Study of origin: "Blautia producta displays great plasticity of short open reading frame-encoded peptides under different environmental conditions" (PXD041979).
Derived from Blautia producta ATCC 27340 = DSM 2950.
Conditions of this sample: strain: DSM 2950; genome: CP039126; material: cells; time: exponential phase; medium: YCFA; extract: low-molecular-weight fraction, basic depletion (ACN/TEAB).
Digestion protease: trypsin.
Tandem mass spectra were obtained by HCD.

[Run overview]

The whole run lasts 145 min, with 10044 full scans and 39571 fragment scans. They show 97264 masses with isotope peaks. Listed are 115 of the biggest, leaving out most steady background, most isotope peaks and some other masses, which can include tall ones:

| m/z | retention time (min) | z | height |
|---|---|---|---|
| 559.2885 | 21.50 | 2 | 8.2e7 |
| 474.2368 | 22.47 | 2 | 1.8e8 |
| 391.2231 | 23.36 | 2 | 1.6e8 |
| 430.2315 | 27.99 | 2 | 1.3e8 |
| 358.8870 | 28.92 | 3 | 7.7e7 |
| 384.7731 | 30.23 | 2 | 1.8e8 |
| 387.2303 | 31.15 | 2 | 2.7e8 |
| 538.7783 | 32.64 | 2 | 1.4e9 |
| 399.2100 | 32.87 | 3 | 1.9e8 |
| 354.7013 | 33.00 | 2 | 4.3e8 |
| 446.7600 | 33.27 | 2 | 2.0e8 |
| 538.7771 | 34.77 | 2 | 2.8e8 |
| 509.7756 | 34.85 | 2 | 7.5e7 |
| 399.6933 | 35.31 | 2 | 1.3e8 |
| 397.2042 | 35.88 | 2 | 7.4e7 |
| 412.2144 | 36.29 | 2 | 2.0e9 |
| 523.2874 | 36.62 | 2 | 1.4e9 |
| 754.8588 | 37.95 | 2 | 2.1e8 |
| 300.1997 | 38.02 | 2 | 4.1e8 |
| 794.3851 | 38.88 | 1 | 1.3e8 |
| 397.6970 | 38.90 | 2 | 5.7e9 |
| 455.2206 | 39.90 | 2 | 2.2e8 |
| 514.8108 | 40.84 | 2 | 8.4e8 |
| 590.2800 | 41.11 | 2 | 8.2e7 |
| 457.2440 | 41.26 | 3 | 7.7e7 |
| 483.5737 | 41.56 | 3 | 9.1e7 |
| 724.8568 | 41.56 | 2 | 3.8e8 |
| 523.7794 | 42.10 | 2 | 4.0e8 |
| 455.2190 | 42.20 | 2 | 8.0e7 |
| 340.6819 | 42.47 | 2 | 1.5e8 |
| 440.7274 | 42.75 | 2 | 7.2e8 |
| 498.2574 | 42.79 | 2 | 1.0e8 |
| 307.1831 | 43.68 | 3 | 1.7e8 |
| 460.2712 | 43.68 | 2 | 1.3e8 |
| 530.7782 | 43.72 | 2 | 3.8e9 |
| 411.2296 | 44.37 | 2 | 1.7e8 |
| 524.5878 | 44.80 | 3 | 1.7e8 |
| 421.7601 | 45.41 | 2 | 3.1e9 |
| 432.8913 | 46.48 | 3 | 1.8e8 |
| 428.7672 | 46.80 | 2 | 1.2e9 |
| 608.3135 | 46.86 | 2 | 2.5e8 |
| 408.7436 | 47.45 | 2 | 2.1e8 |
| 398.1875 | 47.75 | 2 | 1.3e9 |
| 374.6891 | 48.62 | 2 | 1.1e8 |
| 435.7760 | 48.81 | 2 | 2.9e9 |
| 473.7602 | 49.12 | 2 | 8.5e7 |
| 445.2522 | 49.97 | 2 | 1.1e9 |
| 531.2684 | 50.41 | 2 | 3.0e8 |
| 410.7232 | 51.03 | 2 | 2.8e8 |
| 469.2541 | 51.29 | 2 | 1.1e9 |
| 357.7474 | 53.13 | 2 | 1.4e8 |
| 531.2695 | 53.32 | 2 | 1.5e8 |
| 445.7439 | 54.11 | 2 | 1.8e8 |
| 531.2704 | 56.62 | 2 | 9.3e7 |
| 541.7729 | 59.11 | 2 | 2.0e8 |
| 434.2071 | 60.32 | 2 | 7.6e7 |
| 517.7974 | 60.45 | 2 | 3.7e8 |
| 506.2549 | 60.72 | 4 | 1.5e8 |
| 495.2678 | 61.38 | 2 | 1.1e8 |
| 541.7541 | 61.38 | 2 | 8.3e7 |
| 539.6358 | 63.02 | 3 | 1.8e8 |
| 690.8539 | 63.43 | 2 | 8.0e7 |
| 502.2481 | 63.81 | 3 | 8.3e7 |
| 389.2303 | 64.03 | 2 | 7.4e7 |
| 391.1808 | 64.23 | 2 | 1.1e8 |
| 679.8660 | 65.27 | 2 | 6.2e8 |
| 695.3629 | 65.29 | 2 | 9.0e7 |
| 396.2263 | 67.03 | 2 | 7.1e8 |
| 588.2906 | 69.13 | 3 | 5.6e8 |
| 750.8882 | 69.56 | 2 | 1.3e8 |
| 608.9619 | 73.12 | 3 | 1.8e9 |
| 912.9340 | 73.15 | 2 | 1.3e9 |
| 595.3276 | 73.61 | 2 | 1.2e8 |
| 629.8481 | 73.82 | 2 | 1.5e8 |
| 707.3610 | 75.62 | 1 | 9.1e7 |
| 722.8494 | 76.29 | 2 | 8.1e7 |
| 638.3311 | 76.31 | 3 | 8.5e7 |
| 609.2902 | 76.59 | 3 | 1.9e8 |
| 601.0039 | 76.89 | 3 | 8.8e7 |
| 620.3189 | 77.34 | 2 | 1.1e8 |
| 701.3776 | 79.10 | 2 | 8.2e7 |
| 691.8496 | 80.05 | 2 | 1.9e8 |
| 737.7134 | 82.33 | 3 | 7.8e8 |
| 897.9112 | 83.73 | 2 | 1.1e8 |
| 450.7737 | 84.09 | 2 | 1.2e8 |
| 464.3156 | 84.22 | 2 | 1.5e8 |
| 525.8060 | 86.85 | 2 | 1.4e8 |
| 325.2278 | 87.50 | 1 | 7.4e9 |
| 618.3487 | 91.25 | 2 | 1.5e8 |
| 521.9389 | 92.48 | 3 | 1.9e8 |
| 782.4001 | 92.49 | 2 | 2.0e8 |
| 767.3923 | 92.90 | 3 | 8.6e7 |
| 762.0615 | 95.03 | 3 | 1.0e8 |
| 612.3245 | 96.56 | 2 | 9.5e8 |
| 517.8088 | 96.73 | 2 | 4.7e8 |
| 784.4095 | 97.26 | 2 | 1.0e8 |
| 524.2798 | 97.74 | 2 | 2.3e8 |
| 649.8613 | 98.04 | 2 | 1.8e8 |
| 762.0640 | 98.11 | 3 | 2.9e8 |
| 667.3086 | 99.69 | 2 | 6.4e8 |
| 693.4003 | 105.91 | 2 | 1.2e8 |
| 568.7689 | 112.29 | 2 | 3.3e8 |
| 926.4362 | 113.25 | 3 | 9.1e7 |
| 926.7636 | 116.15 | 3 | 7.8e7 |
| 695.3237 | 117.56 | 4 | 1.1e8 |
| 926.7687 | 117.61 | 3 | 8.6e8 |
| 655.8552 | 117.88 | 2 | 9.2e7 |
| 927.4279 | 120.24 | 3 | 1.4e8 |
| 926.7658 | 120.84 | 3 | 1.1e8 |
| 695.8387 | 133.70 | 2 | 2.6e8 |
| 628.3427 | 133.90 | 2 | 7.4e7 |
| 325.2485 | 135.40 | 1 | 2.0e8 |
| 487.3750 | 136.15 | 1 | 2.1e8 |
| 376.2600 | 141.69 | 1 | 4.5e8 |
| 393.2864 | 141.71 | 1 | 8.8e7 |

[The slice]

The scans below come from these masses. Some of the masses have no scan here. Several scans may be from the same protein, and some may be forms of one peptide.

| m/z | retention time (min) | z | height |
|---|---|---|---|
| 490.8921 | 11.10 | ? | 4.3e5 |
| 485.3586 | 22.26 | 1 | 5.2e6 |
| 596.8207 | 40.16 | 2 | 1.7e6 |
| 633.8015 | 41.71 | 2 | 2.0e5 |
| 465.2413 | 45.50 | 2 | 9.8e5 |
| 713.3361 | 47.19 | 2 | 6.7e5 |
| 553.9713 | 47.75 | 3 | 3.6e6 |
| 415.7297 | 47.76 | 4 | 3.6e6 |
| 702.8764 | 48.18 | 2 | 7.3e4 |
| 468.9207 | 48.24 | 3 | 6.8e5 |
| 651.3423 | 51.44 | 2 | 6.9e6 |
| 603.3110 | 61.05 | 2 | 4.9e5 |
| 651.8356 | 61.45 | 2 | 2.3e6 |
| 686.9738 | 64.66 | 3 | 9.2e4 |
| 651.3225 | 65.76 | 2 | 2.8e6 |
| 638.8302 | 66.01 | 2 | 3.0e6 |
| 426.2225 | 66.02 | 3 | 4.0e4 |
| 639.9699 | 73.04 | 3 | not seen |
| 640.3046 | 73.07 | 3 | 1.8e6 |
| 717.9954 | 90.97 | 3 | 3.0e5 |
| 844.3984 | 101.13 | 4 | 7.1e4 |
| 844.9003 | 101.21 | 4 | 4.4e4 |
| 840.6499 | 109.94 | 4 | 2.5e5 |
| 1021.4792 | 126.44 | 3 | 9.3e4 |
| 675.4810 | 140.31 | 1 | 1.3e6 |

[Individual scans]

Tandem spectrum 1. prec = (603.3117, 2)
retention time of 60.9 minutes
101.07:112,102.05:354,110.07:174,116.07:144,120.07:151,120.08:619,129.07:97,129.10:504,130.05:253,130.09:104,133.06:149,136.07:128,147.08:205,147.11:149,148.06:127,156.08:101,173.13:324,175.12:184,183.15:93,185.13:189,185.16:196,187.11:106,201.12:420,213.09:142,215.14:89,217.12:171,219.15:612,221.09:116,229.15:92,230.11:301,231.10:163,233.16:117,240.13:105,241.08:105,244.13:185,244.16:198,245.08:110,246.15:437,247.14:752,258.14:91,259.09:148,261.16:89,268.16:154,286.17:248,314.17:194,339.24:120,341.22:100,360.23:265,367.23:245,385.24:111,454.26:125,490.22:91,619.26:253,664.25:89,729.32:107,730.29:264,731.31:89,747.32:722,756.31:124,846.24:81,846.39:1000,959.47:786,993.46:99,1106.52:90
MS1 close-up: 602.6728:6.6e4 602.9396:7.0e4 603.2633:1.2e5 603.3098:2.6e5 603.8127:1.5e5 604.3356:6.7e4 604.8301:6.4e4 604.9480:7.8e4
Putative peptide: VFLVQEEDAR, probability 0.99
From: ABC transporter substrate-binding protein (GXM18_23320, A0ABX6JDH6)
Assignments: 175.12 y1, 246.15 y2, 490.22 y4, 619.26 y5, 747.32 y6, 846.39 y7, 959.47 y8, 247.14 b2, 360.23 b3, 729.32 y6-H2O, 730.29 y6-NH3, 219.15 a2, 231.10 EE-CO internal, 233.16 FL-CO internal, 241.08 EE-H2O internal, 245.08 ED internal, 259.09 EE internal, 261.16 FL internal, 341.22 LVQ internal, 101.07 Imm-Q, 102.05 Imm-E, 120.08 Imm-F

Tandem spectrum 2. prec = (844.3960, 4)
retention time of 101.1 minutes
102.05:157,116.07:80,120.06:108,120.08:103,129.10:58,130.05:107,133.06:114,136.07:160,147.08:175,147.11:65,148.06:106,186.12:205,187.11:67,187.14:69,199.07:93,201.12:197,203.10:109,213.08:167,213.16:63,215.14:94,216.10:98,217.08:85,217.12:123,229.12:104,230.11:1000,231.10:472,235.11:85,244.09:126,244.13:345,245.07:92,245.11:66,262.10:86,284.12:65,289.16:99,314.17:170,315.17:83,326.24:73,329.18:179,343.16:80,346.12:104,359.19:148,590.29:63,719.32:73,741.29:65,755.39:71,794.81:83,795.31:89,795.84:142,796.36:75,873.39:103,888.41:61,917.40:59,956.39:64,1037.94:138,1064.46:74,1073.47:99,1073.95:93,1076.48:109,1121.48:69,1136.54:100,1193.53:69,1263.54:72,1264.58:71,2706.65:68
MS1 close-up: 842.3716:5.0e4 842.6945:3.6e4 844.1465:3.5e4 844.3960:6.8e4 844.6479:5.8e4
Putative peptide: AGDVDIALTSATIATNDIDGM[Oxidation]HVEEVESVDNR as its M+1 isotope, probability 0.85
From: ABC transporter substrate-binding protein (GXM18_23320, A0ABX6JDH6)
Assignments: 289.16 y2, 590.29 y5, 719.32 y6, 1076.48 y9, 1037.94 y18^2, 1073.47 y19^2, 244.09 b3, 343.16 b4, 755.39 b8, 1064.46 y19-H2O^2, 1121.48 y20-NH3^2, 216.10 a3, 315.17 a4, 102.05 Imm-E

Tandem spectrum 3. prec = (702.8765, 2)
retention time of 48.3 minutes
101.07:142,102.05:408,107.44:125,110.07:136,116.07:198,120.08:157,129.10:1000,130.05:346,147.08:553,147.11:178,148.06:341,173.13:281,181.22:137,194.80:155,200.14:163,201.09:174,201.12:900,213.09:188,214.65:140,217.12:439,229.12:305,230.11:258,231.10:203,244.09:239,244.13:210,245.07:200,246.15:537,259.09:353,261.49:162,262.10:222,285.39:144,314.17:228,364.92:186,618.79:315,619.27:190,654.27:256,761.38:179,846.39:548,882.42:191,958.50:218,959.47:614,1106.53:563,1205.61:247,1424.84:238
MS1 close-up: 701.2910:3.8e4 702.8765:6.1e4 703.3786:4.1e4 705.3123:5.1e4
Compared with scan 1, the neutral mass is about 199.13 Da heavier. Recurring here: that scan's y2, y5, y7 and y8.
Putative peptide: KAVFLVQEEDAR, probability 0.99
From: ABC transporter substrate-binding protein (GXM18_23320, A0ABX6JDH6)
Assignments: 246.15 y2, 619.27 y5, 846.39 y7, 959.47 y8, 1106.53 y9, 1205.61 y10, 200.14 b2, 101.07 Imm-Q, 102.05 Imm-E, 120.08 Imm-F

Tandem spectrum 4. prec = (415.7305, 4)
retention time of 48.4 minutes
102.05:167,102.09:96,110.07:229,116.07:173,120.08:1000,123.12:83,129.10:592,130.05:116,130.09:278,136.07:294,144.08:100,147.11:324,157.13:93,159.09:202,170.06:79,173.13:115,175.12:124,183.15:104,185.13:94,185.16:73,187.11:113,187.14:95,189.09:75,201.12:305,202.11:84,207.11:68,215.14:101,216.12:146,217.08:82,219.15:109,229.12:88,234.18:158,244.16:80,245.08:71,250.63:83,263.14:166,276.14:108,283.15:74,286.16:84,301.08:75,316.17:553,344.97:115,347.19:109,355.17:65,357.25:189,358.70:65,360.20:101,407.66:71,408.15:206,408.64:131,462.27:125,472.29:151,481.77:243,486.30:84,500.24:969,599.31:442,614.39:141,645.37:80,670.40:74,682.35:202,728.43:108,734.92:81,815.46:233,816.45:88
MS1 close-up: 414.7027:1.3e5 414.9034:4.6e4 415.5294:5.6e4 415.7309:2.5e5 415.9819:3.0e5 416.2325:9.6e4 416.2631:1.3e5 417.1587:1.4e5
Putative peptide: IRDDVVFSNKEPLK, probability 0.99
From: ABC transporter substrate-binding protein (GXM18_23320, A0ABX6JDH6)
Assignments: 147.11 y1, 357.25 y3, 614.39 y5, 728.43 y6, 815.46 y7, 481.77 y8^2, 500.24 b4, 250.63 b4^2, 599.31 b5, 129.10 y1-H2O, 130.09 y1-NH3, 102.05 Imm-E, 120.08 Imm-F

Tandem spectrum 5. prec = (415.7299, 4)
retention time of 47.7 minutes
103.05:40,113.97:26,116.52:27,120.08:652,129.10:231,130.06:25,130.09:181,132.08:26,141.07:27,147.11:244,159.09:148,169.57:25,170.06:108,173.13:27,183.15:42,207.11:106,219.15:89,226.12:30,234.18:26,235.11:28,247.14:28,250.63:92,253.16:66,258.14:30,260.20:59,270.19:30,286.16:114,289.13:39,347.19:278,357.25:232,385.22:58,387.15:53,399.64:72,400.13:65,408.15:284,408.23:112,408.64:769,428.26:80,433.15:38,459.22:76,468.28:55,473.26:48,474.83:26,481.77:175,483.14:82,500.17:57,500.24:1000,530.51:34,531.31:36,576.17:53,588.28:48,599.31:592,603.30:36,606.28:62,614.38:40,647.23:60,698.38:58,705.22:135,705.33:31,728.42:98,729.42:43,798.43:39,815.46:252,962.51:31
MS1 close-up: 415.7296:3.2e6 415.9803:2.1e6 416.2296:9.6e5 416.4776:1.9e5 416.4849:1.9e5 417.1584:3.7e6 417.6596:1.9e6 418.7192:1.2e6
The same precursor as scan 4. Recurring here: that scan's b4^2, b5, y1, y3, y5, y6, y7 and y8^2.
Putative peptide: IRDDVVFSNKEPLK, probability 0.90
From: ABC transporter substrate-binding protein (GXM18_23320, A0ABX6JDH6)
Assignments: 147.11 y1, 260.20 y2, 357.25 y3, 614.38 y5, 728.42 y6, 815.46 y7, 408.23 y7^2, 481.77 y8^2, 270.19 b2, 385.22 b3, 500.24 b4, 250.63 b4^2, 599.31 b5, 698.38 b6, 129.10 y1-H2O, 130.09 y1-NH3, 468.28 y4-H2O, 798.43 y7-NH3, 253.16 b2-NH3, 207.11 FS-CO internal, 219.15 VF-CO internal, 235.11 FS internal, 247.14 VF internal, 258.14 KE internal, 459.22 SNKE internal, 120.08 Imm-F

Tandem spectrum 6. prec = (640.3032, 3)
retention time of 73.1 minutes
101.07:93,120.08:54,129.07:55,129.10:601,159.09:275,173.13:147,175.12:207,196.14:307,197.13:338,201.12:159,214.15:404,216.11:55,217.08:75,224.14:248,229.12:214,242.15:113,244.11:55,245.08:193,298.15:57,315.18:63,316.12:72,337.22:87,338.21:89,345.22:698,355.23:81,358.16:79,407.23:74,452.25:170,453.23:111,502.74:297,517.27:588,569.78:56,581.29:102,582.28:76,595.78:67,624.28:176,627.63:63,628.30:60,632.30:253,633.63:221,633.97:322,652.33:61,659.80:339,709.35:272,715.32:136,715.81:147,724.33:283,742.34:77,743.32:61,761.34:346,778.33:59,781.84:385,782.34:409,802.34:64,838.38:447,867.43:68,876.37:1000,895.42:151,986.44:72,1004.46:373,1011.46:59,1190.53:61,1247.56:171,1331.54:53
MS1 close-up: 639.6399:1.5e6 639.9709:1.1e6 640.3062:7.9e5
Putative peptide: QLLDEAGWKDEDGDGIR as its M+2 isotope, probability 0.99
From: ABC transporter substrate-binding protein (GXM18_23320, A0ABX6JDH6)
Assignments: 175.12 y1, 345.22 y3, 517.27 y5, 632.30 y6, 761.34 y7, 876.37 y8, 1004.46 y9, 502.74 y9^2, 595.78 y10^2, 1247.56 y11, 624.28 y11^2, 659.80 y12^2, 724.33 y13^2, 781.84 y14^2, 838.38 y15^2, 242.15 b2, 355.23 b3, 743.32 y7-H2O, 715.32 y13-H2O^2, 715.81 y13-NH3^2, 224.14 b2-H2O, 337.22 b3-H2O, 338.21 b3-NH3, 452.25 b4-H2O, 453.23 b4-NH3, 581.29 b5-H2O, 582.28 b5-NH3, 652.33 b6-H2O, 709.35 b7-H2O, 895.42 b8-H2O, 569.78 b10-H2O^2, 778.33 b14-NH3^2, 101.07 a1, 214.15 a2, 633.63 prec-H2O^3, 633.97 prec-NH3^3, 129.07 AG internal, 201.12 LD-CO internal, 216.11 GW-CO internal, 217.08 DE-CO internal, 229.12 LD internal, 244.11 GW internal, 245.08 DE internal, 315.18 WK internal, 316.12 DEA internal, 358.16 LDE internal, 159.09 Imm-W, 782.34 y14^2+i

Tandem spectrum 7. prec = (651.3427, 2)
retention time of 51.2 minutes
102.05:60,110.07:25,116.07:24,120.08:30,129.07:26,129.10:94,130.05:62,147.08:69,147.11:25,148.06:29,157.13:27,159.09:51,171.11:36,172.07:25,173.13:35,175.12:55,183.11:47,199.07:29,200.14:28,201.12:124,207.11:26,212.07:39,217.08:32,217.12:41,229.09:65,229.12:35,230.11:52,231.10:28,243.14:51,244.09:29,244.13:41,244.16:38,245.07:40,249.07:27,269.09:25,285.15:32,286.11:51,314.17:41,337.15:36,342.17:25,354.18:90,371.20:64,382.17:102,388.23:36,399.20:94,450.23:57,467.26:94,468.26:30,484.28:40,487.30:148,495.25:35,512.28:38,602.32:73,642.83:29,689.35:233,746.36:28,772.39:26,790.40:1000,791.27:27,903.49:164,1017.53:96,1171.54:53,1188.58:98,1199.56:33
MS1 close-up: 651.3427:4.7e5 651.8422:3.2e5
Putative peptide: IGNNITSDVNVR, probability 0.99
From: ABC transporter substrate-binding protein (GXM18_23320, A0ABX6JDH6)
Assignments: 175.12 y1, 388.23 y3, 487.30 y4, 602.32 y5, 689.35 y6, 790.40 y7, 903.49 y8, 1017.53 y9, 1188.58 y11, 171.11 b2, 285.15 b3, 399.20 b4, 512.28 b5, 371.20 y3-NH3, 772.39 y7-H2O, 382.17 b4-NH3, 495.25 b5-NH3, 484.28 a5, 642.83 prec-NH3^2, 172.07 GN internal, 229.09 NN internal, 286.11 GNN internal, 342.17 NNI internal

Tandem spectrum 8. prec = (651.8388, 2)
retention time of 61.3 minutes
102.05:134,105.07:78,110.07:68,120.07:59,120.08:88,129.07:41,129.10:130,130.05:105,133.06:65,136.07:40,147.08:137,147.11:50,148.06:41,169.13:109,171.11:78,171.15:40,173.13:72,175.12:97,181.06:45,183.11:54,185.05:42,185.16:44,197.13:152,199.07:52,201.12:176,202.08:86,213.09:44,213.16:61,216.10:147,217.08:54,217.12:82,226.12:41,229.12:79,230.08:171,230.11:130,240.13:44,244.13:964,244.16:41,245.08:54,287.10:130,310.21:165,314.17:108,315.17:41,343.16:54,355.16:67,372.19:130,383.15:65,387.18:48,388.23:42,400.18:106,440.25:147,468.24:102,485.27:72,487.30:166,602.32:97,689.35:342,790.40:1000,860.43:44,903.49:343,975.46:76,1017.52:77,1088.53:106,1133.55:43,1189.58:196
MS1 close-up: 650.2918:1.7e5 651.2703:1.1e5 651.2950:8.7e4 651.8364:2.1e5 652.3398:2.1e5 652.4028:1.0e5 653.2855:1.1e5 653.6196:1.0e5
Relative to scan 7, the neutral mass is about 0.99 Da heavier. Shared peaks include that scan's y1, y3, y4, y5, y6, y7, y8 and y9. Shifted by that mass: that scan's b4 to 400.18, y11 to 1189.58.
Putative peptide: IGN[Deamidated]NITSDVNVR, probability 0.85 or IGNN[Deamidated]ITSDVNVR, probability 0.15
Same sequence; the site is what is uncertain.
From: ABC transporter substrate-binding protein (GXM18_23320, A0ABX6JDH6)
Assignments under the best match: 175.12 y1, 388.23 y3, 487.30 y4, 602.32 y5, 689.35 y6, 790.40 y7, 903.49 y8, 1017.52 y9, 1189.58 y11, 171.11 b2, 400.18 b4, 383.15 b4-NH3, 372.19 a4, 287.10 GN[Deamidated]N internal, 343.16 N[Deamidated]NI internal

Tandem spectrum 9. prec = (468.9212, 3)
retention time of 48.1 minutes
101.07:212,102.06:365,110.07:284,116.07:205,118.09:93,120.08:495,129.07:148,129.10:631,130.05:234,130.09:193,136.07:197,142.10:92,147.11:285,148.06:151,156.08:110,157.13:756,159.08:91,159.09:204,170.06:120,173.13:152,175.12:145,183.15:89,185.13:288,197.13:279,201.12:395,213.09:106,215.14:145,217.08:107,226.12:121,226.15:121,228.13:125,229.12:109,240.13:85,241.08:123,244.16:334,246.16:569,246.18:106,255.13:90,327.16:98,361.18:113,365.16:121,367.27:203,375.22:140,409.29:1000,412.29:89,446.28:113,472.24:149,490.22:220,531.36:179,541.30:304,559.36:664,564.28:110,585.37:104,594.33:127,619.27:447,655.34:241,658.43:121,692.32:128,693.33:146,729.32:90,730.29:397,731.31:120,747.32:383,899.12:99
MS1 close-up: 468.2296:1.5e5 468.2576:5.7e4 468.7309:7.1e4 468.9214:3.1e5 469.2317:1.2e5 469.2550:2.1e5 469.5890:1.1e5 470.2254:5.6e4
Relative to scan 1, the neutral mass is about 199.13 Da heavier. The peaks in common include scan 1's y1, y2, y4, y5 and y6. Shifted by that mass: that scan's b2 to 446.28 (b4 here), b3 to 559.36 (b5 here).
Putative peptide: KAVFLVQEEDAR, probability 0.99
From: ABC transporter substrate-binding protein (GXM18_23320, A0ABX6JDH6)
Assignments: 175.12 y1, 246.16 y2, 361.18 y3, 490.22 y4, 619.27 y5, 747.32 y6, 446.28 b4, 559.36 b5, 658.43 b6, 729.32 y6-H2O, 730.29 y6-NH3, 365.16 y6-H2O^2, 531.36 a5, 101.07 Imm-Q, 102.06 Imm-E, 120.08 Imm-F

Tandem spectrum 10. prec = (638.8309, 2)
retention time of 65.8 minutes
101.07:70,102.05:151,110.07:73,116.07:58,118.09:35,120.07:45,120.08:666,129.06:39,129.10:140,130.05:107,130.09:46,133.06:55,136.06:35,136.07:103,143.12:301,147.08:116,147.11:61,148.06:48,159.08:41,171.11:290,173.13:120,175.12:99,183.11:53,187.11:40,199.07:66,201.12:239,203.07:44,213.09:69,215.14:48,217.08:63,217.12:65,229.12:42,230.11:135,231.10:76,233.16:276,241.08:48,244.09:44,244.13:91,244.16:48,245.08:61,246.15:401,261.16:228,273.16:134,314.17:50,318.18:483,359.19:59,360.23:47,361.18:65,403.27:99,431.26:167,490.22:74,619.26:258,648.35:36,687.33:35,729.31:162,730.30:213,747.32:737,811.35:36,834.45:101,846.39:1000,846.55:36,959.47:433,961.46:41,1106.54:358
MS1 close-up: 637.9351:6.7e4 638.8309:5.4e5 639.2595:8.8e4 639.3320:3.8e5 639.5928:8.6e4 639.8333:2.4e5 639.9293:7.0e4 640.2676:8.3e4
Relative to scan 1, the neutral mass is about 71.04 Da heavier. The peaks in common include that scan's y1, y2, y4, y5, y6, y7 and y8. Shifted by that mass: scan 1's b2 to 318.18 (b3 here), b3 to 431.26 (b4 here).
Putative peptide: AVFLVQEEDAR, probability 0.99
From: ABC transporter substrate-binding protein (GXM18_23320, A0ABX6JDH6)
Assignments: 175.12 y1, 246.15 y2, 361.18 y3, 490.22 y4, 619.26 y5, 747.32 y6, 846.39 y7, 959.47 y8, 1106.54 y9, 171.11 b2, 318.18 b3, 431.26 b4, 729.31 y6-H2O, 730.30 y6-NH3, 143.12 a2, 403.27 a4, 217.08 ED-CO internal, 233.16 FL-CO internal, 245.08 ED internal, 261.16 FL internal, 360.23 VFL internal, 101.07 Imm-Q, 102.05 Imm-E, 120.08 Imm-F

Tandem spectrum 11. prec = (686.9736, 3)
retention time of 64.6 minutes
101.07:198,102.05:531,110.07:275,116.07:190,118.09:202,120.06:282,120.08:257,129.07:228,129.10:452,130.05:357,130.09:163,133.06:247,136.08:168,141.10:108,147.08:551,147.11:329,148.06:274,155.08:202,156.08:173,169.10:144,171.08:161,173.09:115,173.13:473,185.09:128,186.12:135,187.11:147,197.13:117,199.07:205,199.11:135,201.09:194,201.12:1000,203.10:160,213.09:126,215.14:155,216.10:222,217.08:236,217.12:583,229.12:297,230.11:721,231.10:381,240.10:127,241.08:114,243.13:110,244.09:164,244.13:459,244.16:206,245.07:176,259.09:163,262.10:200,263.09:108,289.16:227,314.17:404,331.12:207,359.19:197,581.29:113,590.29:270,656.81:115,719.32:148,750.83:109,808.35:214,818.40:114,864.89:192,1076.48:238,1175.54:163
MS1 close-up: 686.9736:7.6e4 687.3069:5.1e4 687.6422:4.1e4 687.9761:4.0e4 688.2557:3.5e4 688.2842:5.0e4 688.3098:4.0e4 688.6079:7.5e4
Putative peptide: TNDIDGMHVEEVESVDNR, probability 0.99
From: ABC transporter substrate-binding protein (GXM18_23320, A0ABX6JDH6)
Assignments: 289.16 y2, 590.29 y5, 719.32 y6, 818.40 y7, 1076.48 y9, 1175.54 y10, 656.81 y11^2, 750.83 y13^2, 808.35 y14^2, 864.89 y15^2, 216.10 b2, 331.12 b3, 243.13 y4-H2O^2, 199.07 b2-NH3, 102.05 Imm-E, 110.07 Imm-H

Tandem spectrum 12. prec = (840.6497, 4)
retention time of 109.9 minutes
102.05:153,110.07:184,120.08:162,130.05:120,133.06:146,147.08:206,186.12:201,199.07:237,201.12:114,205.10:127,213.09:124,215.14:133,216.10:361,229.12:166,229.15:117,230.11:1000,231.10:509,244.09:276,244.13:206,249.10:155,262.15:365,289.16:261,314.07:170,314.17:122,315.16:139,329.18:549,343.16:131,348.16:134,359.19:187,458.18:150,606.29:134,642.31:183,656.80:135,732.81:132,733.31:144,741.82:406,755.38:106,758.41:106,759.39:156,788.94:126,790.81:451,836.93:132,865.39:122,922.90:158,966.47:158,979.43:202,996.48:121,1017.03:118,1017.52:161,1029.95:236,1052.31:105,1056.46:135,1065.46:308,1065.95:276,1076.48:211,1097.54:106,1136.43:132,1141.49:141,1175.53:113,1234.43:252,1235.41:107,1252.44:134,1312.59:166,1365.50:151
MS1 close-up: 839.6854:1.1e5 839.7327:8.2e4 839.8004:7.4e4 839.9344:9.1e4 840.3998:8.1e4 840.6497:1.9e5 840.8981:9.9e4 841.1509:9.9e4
Putative peptide: AGDVDIALTSATIATNDIDGMHVEEVESVDNR as its M+2 isotope, probability 0.90
From: ABC transporter substrate-binding protein (GXM18_23320, A0ABX6JDH6)
Assignments: 289.16 y2, 1076.48 y9, 1175.53 y10, 1312.59 y11, 656.80 y11^2, 979.43 y17^2, 1029.95 y18^2, 1065.46 y19^2, 244.09 b3, 343.16 b4, 458.18 b5, 642.31 b7, 755.38 b8, 741.82 y13-H2O^2, 1056.46 y19-H2O^2, 996.48 b11-H2O, 1097.54 b12-H2O, 216.10 a3, 315.16 a4, 102.05 Imm-E, 110.07 Imm-H

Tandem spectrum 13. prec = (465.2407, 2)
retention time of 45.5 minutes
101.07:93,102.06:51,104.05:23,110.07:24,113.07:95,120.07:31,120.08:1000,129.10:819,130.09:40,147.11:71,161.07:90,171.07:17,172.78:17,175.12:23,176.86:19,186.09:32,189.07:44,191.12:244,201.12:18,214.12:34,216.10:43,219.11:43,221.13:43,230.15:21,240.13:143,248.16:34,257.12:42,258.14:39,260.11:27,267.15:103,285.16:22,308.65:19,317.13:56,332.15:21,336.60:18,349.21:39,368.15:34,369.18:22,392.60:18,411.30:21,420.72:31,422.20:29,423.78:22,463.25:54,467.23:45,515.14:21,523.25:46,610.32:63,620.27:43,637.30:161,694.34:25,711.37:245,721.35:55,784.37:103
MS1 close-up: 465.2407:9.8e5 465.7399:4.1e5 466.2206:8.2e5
Putative peptide: AFTFNTTK, probability 0.99
From: ABC transporter substrate-binding protein (GXM18_23320, A0ABX6JDH6)
Assignments: 147.11 y1, 248.16 y2, 349.21 y3, 463.25 y4, 610.32 y5, 711.37 y6, 219.11 b2, 467.23 b4, 129.10 y1-H2O, 130.09 y1-NH3, 230.15 y2-H2O, 694.34 y6-NH3, 420.72 y7-H2O^2, 191.12 a2, 216.10 NT internal, 120.08 Imm-F

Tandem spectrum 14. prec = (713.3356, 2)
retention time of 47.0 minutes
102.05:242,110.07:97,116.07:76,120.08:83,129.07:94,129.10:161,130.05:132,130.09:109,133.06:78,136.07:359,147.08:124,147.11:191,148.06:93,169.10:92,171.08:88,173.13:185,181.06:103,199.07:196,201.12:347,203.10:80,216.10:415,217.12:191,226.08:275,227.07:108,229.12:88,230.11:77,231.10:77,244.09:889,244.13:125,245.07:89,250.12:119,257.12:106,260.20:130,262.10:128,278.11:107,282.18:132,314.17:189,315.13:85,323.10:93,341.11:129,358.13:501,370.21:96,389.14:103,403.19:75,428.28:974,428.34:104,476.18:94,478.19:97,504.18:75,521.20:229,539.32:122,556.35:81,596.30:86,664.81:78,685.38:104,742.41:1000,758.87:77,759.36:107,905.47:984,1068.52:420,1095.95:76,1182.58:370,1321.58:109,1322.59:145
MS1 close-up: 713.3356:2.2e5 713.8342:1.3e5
Putative peptide: NENYYGEQPAIK, probability 0.99
From: ABC transporter substrate-binding protein (GXM18_23320, A0ABX6JDH6)
Assignments: 147.11 y1, 260.20 y2, 428.28 y4, 556.35 y5, 685.38 y6, 742.41 y7, 905.47 y8, 1068.52 y9, 1182.58 y10, 244.09 b2, 358.13 b3, 521.20 b4, 129.10 y1-H2O, 130.09 y1-NH3, 539.32 y5-NH3, 226.08 b2-H2O, 227.07 b2-NH3, 341.11 b3-NH3, 504.18 b4-NH3, 216.10 a2, 169.10 PA internal, 250.12 NY-CO internal, 278.11 NY internal, 282.18 PAI internal, 315.13 GEQ internal, 478.19 YGEQ internal, 102.05 Imm-E, 136.07 Imm-Y

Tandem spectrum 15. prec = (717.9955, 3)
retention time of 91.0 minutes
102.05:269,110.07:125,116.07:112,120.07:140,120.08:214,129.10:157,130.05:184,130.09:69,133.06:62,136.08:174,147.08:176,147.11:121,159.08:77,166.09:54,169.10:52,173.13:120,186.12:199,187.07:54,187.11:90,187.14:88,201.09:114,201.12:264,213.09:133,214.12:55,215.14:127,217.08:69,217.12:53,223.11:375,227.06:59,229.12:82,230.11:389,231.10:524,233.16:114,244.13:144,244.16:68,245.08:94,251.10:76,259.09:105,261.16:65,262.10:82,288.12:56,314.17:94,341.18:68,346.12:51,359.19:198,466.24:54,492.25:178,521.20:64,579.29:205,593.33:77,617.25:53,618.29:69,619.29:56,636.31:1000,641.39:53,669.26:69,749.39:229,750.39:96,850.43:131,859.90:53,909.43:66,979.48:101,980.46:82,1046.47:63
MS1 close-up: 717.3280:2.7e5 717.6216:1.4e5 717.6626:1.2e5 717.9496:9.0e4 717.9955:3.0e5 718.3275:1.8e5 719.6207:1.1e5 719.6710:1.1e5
Putative peptide: SYSDNFGLSAEETIGSGPYR as its M+2 isotope, probability 0.90
From: ABC transporter substrate-binding protein (GXM18_23320, A0ABX6JDH6)
Assignments: 492.25 y4, 579.29 y5, 636.31 y6, 749.39 y7, 850.43 y8, 979.48 y9, 251.10 b2, 618.29 y6-H2O, 619.29 y6-NH3, 223.11 a2, 288.12 SAE internal, 359.19 TIGS internal, 102.05 Imm-E, 120.08 Imm-F, 136.08 Imm-Y

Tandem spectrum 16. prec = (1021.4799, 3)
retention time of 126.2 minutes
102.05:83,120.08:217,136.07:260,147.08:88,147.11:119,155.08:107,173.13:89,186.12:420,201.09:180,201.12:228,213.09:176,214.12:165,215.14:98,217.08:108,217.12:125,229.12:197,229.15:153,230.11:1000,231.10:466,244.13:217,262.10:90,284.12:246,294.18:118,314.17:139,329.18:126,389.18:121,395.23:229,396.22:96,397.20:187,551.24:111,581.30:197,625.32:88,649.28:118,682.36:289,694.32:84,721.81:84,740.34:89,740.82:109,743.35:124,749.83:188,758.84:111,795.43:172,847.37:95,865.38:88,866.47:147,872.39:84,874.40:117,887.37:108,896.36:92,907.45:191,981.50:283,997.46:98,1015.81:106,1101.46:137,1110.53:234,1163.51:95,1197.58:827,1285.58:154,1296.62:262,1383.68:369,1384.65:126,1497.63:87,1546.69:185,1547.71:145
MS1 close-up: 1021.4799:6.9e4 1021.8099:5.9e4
Putative peptide: VN[Deamidated]GDDKLENDLATEYSVSEDALTWTFK as its M+1 isotope, probability 0.90
From: ABC transporter substrate-binding protein (GXM18_23320, A0ABX6JDH6)
Assignments: 147.11 y1, 294.18 y2, 395.23 y3, 581.30 y4, 682.36 y5, 795.43 y6, 866.47 y7, 981.50 y8, 1110.53 y9, 1197.58 y10, 1296.62 y11, 1383.68 y12, 743.35 b7, 872.39 b8, 1101.46 b10, 551.24 b10^2, 1285.58 b12, 1384.65 b25^2, 1497.63 b14-H2O, 749.83 b14-NH3^2, 874.40 b16-H2O^2, 244.13 a3, 201.12 DL-CO internal, 213.09 TE-H2O internal, 215.14 LT internal, 217.08 SE internal, 229.12 DL internal, 231.10 TE internal, 389.18 TWT internal, 102.05 Imm-E, 120.08 Imm-F, 136.07 Imm-Y

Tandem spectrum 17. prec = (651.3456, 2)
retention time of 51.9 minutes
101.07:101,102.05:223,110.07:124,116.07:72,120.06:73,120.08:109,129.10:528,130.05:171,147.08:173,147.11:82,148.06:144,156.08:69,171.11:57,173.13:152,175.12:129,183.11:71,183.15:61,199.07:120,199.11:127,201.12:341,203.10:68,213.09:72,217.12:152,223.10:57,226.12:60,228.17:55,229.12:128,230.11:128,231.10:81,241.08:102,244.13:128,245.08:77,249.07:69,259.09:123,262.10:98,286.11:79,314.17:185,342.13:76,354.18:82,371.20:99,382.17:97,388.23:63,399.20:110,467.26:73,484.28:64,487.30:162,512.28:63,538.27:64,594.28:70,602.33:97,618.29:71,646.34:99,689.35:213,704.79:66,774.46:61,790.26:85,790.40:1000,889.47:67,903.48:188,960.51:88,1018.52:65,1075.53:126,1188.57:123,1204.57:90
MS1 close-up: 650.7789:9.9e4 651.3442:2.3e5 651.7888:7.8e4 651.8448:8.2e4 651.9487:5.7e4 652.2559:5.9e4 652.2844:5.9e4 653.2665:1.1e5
The same precursor as scan 7. Shared peaks include that scan's b5, y1, y3, y4, y5, y6, y7 and y8.
Putative peptide: IGNNITSDVNVR, probability 0.99
From: ABC transporter substrate-binding protein (GXM18_23320, A0ABX6JDH6)
Assignments: 175.12 y1, 388.23 y3, 487.30 y4, 602.33 y5, 689.35 y6, 790.40 y7, 903.48 y8, 171.11 b2, 399.20 b4, 512.28 b5, 371.20 y3-NH3, 382.17 b4-NH3, 484.28 a5, 286.11 GNN internal

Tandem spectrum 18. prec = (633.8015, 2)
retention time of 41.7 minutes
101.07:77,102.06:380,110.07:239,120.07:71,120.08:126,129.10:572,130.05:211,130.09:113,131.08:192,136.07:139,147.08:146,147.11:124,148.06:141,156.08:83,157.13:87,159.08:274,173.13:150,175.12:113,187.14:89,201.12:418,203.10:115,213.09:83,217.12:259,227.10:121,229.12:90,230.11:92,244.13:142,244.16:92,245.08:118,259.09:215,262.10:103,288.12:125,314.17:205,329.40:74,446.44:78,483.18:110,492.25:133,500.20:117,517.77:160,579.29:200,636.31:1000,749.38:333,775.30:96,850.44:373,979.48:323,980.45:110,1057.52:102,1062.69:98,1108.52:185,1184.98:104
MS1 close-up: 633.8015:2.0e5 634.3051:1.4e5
Putative peptide: SAEETIGSGPYR, probability 0.99
From: ABC transporter substrate-binding protein (GXM18_23320, A0ABX6JDH6)
Assignments: 175.12 y1, 492.25 y4, 579.29 y5, 636.31 y6, 749.38 y7, 850.44 y8, 979.48 y9, 1108.52 y10, 159.08 b2, 288.12 b3, 500.20 b5-H2O, 131.08 a2, 102.06 Imm-E, 136.07 Imm-Y

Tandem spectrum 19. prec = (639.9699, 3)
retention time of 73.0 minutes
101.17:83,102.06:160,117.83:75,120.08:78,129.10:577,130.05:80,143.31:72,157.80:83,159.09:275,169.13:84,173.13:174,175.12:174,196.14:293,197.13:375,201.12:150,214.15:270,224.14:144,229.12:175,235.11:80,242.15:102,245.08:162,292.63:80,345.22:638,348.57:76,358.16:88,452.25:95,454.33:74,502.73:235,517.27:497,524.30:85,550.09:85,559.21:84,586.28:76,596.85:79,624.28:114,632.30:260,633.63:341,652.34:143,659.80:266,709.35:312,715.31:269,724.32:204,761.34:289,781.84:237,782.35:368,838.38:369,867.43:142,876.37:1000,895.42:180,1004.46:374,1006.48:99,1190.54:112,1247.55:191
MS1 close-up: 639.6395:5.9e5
Putative peptide: QLLDEAGWKDEDGDGIR as its M+1 isotope, probability 0.99
From: ABC transporter substrate-binding protein (GXM18_23320, A0ABX6JDH6)
Assignments: 175.12 y1, 345.22 y3, 517.27 y5, 632.30 y6, 761.34 y7, 876.37 y8, 1004.46 y9, 502.73 y9^2, 1190.54 y10, 1247.55 y11, 624.28 y11^2, 659.80 y12^2, 724.32 y13^2, 781.84 y14^2, 838.38 y15^2, 242.15 b2, 715.31 y13-H2O^2, 224.14 b2-H2O, 452.25 b4-H2O, 652.34 b6-H2O, 709.35 b7-H2O, 895.42 b8-H2O, 214.15 a2, 633.63 prec-H2O^3, 201.12 LD-CO internal, 229.12 LD internal, 245.08 DE internal, 358.16 LDE internal, 102.06 Imm-E, 159.09 Imm-W

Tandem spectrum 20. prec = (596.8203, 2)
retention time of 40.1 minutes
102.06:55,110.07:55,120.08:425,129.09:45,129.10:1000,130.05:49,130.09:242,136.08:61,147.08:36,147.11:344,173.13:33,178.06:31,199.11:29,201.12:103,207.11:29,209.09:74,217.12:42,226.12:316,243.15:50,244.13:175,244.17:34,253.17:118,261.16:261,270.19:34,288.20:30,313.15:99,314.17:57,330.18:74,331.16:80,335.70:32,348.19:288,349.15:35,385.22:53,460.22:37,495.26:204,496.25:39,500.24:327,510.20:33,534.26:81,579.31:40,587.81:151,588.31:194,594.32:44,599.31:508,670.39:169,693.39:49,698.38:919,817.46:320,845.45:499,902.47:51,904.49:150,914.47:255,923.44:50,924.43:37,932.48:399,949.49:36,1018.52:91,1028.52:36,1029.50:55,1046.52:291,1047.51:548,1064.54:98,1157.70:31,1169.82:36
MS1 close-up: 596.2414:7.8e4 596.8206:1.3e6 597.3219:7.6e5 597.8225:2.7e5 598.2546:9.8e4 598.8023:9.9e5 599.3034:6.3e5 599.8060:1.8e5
Relative to scan 5, this peptide measures about 467.26 Da lighter. Recurring here: that scan's b2, b3, b4, b5, b6 and y1. Moved by the same mass: scan 5's y6 to 261.16 (y2 here), y7 to 348.19 (y3 here).
Putative peptide: IRDDVVFSNK, probability 0.99
From: ABC transporter substrate-binding protein (GXM18_23320, A0ABX6JDH6)
Assignments: 147.11 y1, 261.16 y2, 348.19 y3, 495.26 y4, 594.32 y5, 693.39 y6, 923.44 y8, 270.19 b2, 385.22 b3, 500.24 b4, 599.31 b5, 698.38 b6, 845.45 b7, 932.48 b8, 1046.52 b9, 129.10 y1-H2O, 130.09 y1-NH3, 243.15 y2-H2O, 244.13 y2-NH3, 330.18 y3-H2O, 331.16 y3-NH3, 253.17 b2-NH3, 914.47 b8-H2O, 1028.52 b9-H2O, 1029.50 b9-NH3, 670.39 a6, 817.46 a7, 904.49 a8, 587.81 prec-H2O^2, 588.31 prec-NH3^2, 314.17 DVV internal, 349.15 FSN internal, 120.08 Imm-F

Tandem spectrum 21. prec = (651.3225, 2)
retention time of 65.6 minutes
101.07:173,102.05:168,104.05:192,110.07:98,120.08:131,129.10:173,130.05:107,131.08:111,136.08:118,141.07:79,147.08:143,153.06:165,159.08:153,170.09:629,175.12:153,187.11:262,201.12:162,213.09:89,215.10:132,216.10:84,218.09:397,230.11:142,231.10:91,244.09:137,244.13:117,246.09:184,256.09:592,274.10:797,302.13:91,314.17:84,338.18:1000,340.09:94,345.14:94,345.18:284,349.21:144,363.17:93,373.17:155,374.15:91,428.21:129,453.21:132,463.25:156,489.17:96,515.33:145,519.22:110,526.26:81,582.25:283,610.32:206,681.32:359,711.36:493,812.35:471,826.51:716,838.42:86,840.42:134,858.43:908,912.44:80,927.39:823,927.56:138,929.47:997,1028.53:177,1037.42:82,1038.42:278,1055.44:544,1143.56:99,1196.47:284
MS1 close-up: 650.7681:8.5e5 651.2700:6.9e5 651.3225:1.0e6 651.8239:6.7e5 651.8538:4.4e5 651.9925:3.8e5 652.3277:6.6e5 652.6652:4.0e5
Against scan 13, the neutral mass is about 372.16 Da heavier. Shared peaks include scan 13's y3, y4, y5 and y6.
Putative peptide: ASDVAFTFNTTK, probability 0.99
From: ABC transporter substrate-binding protein (GXM18_23320, A0ABX6JDH6)
Assignments: 349.21 y3, 463.25 y4, 610.32 y5, 711.36 y6, 858.43 y7, 929.47 y8, 1028.53 y9, 1143.56 y10, 159.08 b2, 274.10 b3, 373.17 b4, 129.10 y1-H2O, 840.42 y7-H2O, 912.44 y8-NH3, 141.07 b2-H2O, 256.09 b3-H2O, 131.08 a2, 345.18 a4, 302.13 SDV internal, 120.08 Imm-F

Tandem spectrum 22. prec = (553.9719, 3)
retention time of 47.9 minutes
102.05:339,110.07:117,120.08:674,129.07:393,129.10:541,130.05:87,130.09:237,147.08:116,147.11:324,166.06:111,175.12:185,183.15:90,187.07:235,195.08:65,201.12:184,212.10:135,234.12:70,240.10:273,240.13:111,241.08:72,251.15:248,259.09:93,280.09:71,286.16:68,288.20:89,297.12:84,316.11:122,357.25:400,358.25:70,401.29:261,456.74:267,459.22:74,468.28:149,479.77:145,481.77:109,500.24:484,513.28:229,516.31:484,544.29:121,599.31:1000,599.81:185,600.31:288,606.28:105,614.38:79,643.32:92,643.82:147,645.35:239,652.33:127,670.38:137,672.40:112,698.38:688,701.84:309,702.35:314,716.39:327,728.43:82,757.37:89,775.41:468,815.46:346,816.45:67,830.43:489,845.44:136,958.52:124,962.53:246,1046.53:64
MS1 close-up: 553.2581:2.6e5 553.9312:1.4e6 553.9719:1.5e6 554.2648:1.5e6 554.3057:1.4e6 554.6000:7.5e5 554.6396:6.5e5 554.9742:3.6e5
The same neutral mass as scan 4, at another charge. The peaks in common include that scan's b4, b5, y1, y3, y5, y6, y7 and y8^2.
Putative peptide: IRDDVVFSNKEPLK, probability 0.99
From: ABC transporter substrate-binding protein (GXM18_23320, A0ABX6JDH6)
Assignments: 147.11 y1, 357.25 y3, 614.38 y5, 728.43 y6, 815.46 y7, 962.53 y8, 481.77 y8^2, 500.24 b4, 599.31 b5, 698.38 b6, 845.44 b7, 1046.53 b9, 652.33 b11^2, 129.10 y1-H2O, 130.09 y1-NH3, 468.28 y4-H2O, 643.32 b11-H2O^2, 643.82 b11-NH3^2, 670.38 a6, 459.22 SNKE internal, 102.05 Imm-E, 120.08 Imm-F
Another precursor seems to contribute: EQGEEEKNAEDLIR, 3+, precursor 553.93. Ions: 175.12 y1, 288.20 y2, 401.29 y3, 516.31 y4, 645.35 y5, 716.39 y6, 830.43 y7

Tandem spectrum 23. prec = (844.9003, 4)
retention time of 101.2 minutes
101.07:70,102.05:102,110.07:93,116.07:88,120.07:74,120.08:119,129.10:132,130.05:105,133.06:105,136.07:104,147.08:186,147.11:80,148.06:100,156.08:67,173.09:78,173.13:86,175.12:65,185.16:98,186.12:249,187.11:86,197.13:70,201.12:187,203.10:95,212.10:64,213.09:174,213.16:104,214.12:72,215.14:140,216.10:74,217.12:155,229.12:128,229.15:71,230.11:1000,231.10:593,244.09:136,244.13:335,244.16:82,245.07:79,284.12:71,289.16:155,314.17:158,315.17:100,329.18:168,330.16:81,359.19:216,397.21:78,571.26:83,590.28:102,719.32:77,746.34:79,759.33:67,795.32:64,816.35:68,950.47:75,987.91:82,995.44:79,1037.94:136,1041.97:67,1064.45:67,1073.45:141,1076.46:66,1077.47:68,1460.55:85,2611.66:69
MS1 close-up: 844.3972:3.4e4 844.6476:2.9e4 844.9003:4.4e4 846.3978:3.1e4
Putative peptide: AGDVDIALTSATIATNDIDGM[Oxidation]HVEEVESVDNR as its M+3 isotope, probability 0.90
From: ABC transporter substrate-binding protein (GXM18_23320, A0ABX6JDH6)
Assignments: 175.12 y1, 289.16 y2, 590.28 y5, 719.32 y6, 1076.46 y9, 816.35 y14^2, 1037.94 y18^2, 1073.45 y19^2, 244.09 b3, 571.26 b6, 1064.45 y19-H2O^2, 101.07 a2, 216.10 a3, 102.05 Imm-E, 110.07 Imm-H, 1077.47 y9+i

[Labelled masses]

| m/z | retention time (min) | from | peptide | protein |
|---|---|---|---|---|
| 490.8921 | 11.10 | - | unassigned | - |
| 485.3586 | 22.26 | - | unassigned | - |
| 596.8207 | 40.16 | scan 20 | IRDDVVFSNK | ABC transporter substrate-binding protein (A0ABX6JDH6) |
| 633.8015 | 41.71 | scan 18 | SAEETIGSGPYR | ABC transporter substrate-binding protein (A0ABX6JDH6) |
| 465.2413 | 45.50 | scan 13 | AFTFNTTK | ABC transporter substrate-binding protein (A0ABX6JDH6) |
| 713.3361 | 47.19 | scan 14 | NENYYGEQPAIK | ABC transporter substrate-binding protein (A0ABX6JDH6) |
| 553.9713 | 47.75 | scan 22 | IRDDVVFSNKEPLK | ABC transporter substrate-binding protein (A0ABX6JDH6) |
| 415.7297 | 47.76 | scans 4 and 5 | IRDDVVFSNKEPLK | ABC transporter substrate-binding protein (A0ABX6JDH6) |
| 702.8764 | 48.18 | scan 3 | KAVFLVQEEDAR | ABC transporter substrate-binding protein (A0ABX6JDH6) |
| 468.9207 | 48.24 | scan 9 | KAVFLVQEEDAR | ABC transporter substrate-binding protein (A0ABX6JDH6) |
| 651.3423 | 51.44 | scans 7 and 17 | IGNNITSDVNVR | ABC transporter substrate-binding protein (A0ABX6JDH6) |
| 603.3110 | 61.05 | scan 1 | VFLVQEEDAR | ABC transporter substrate-binding protein (A0ABX6JDH6) |
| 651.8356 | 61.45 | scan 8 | IGN[Deamidated]NITSDVNVR (site uncertain) | ABC transporter substrate-binding protein (A0ABX6JDH6) |
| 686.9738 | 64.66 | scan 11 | TNDIDGMHVEEVESVDNR | ABC transporter substrate-binding protein (A0ABX6JDH6) |
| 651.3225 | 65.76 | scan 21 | ASDVAFTFNTTK | ABC transporter substrate-binding protein (A0ABX6JDH6) |
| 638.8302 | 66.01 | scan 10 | AVFLVQEEDAR | ABC transporter substrate-binding protein (A0ABX6JDH6) |
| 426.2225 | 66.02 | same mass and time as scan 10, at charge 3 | AVFLVQEEDAR | ABC transporter substrate-binding protein (A0ABX6JDH6) |
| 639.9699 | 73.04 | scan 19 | QLLDEAGWKDEDGDGIR as its M+1 isotope | ABC transporter substrate-binding protein (A0ABX6JDH6) |
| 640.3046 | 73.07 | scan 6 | QLLDEAGWKDEDGDGIR as its M+2 isotope | ABC transporter substrate-binding protein (A0ABX6JDH6) |
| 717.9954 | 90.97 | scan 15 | SYSDNFGLSAEETIGSGPYR as its M+2 isotope | ABC transporter substrate-binding protein (A0ABX6JDH6) |
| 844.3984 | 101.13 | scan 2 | AGDVDIALTSATIATNDIDGM[Oxidation]HVEEVESVDNR as its M+1 isotope | ABC transporter substrate-binding protein (A0ABX6JDH6) |
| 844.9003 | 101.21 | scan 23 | AGDVDIALTSATIATNDIDGM[Oxidation]HVEEVESVDNR as its M+3 isotope | ABC transporter substrate-binding protein (A0ABX6JDH6) |
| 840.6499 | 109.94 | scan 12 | AGDVDIALTSATIATNDIDGMHVEEVESVDNR as its M+2 isotope | ABC transporter substrate-binding protein (A0ABX6JDH6) |
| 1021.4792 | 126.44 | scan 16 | VN[Deamidated]GDDKLENDLATEYSVSEDALTWTFK as its M+1 isotope | ABC transporter substrate-binding protein (A0ABX6JDH6) |
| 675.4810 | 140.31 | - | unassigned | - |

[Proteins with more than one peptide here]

- Scans 1, 2, 3, 4, 5, 6, 7, 8, 9, 10, 11, 12, 13, 14, 15, 16, 17, 18, 19, 20, 21, 22 and 23: 15 peptides of ABC transporter substrate-binding protein (GXM18_23320, A0ABX6JDH6). These scans cover residues 94-146, 193-212, 227-250, 256-287, 307-318 and 367-383 of its 559 residues.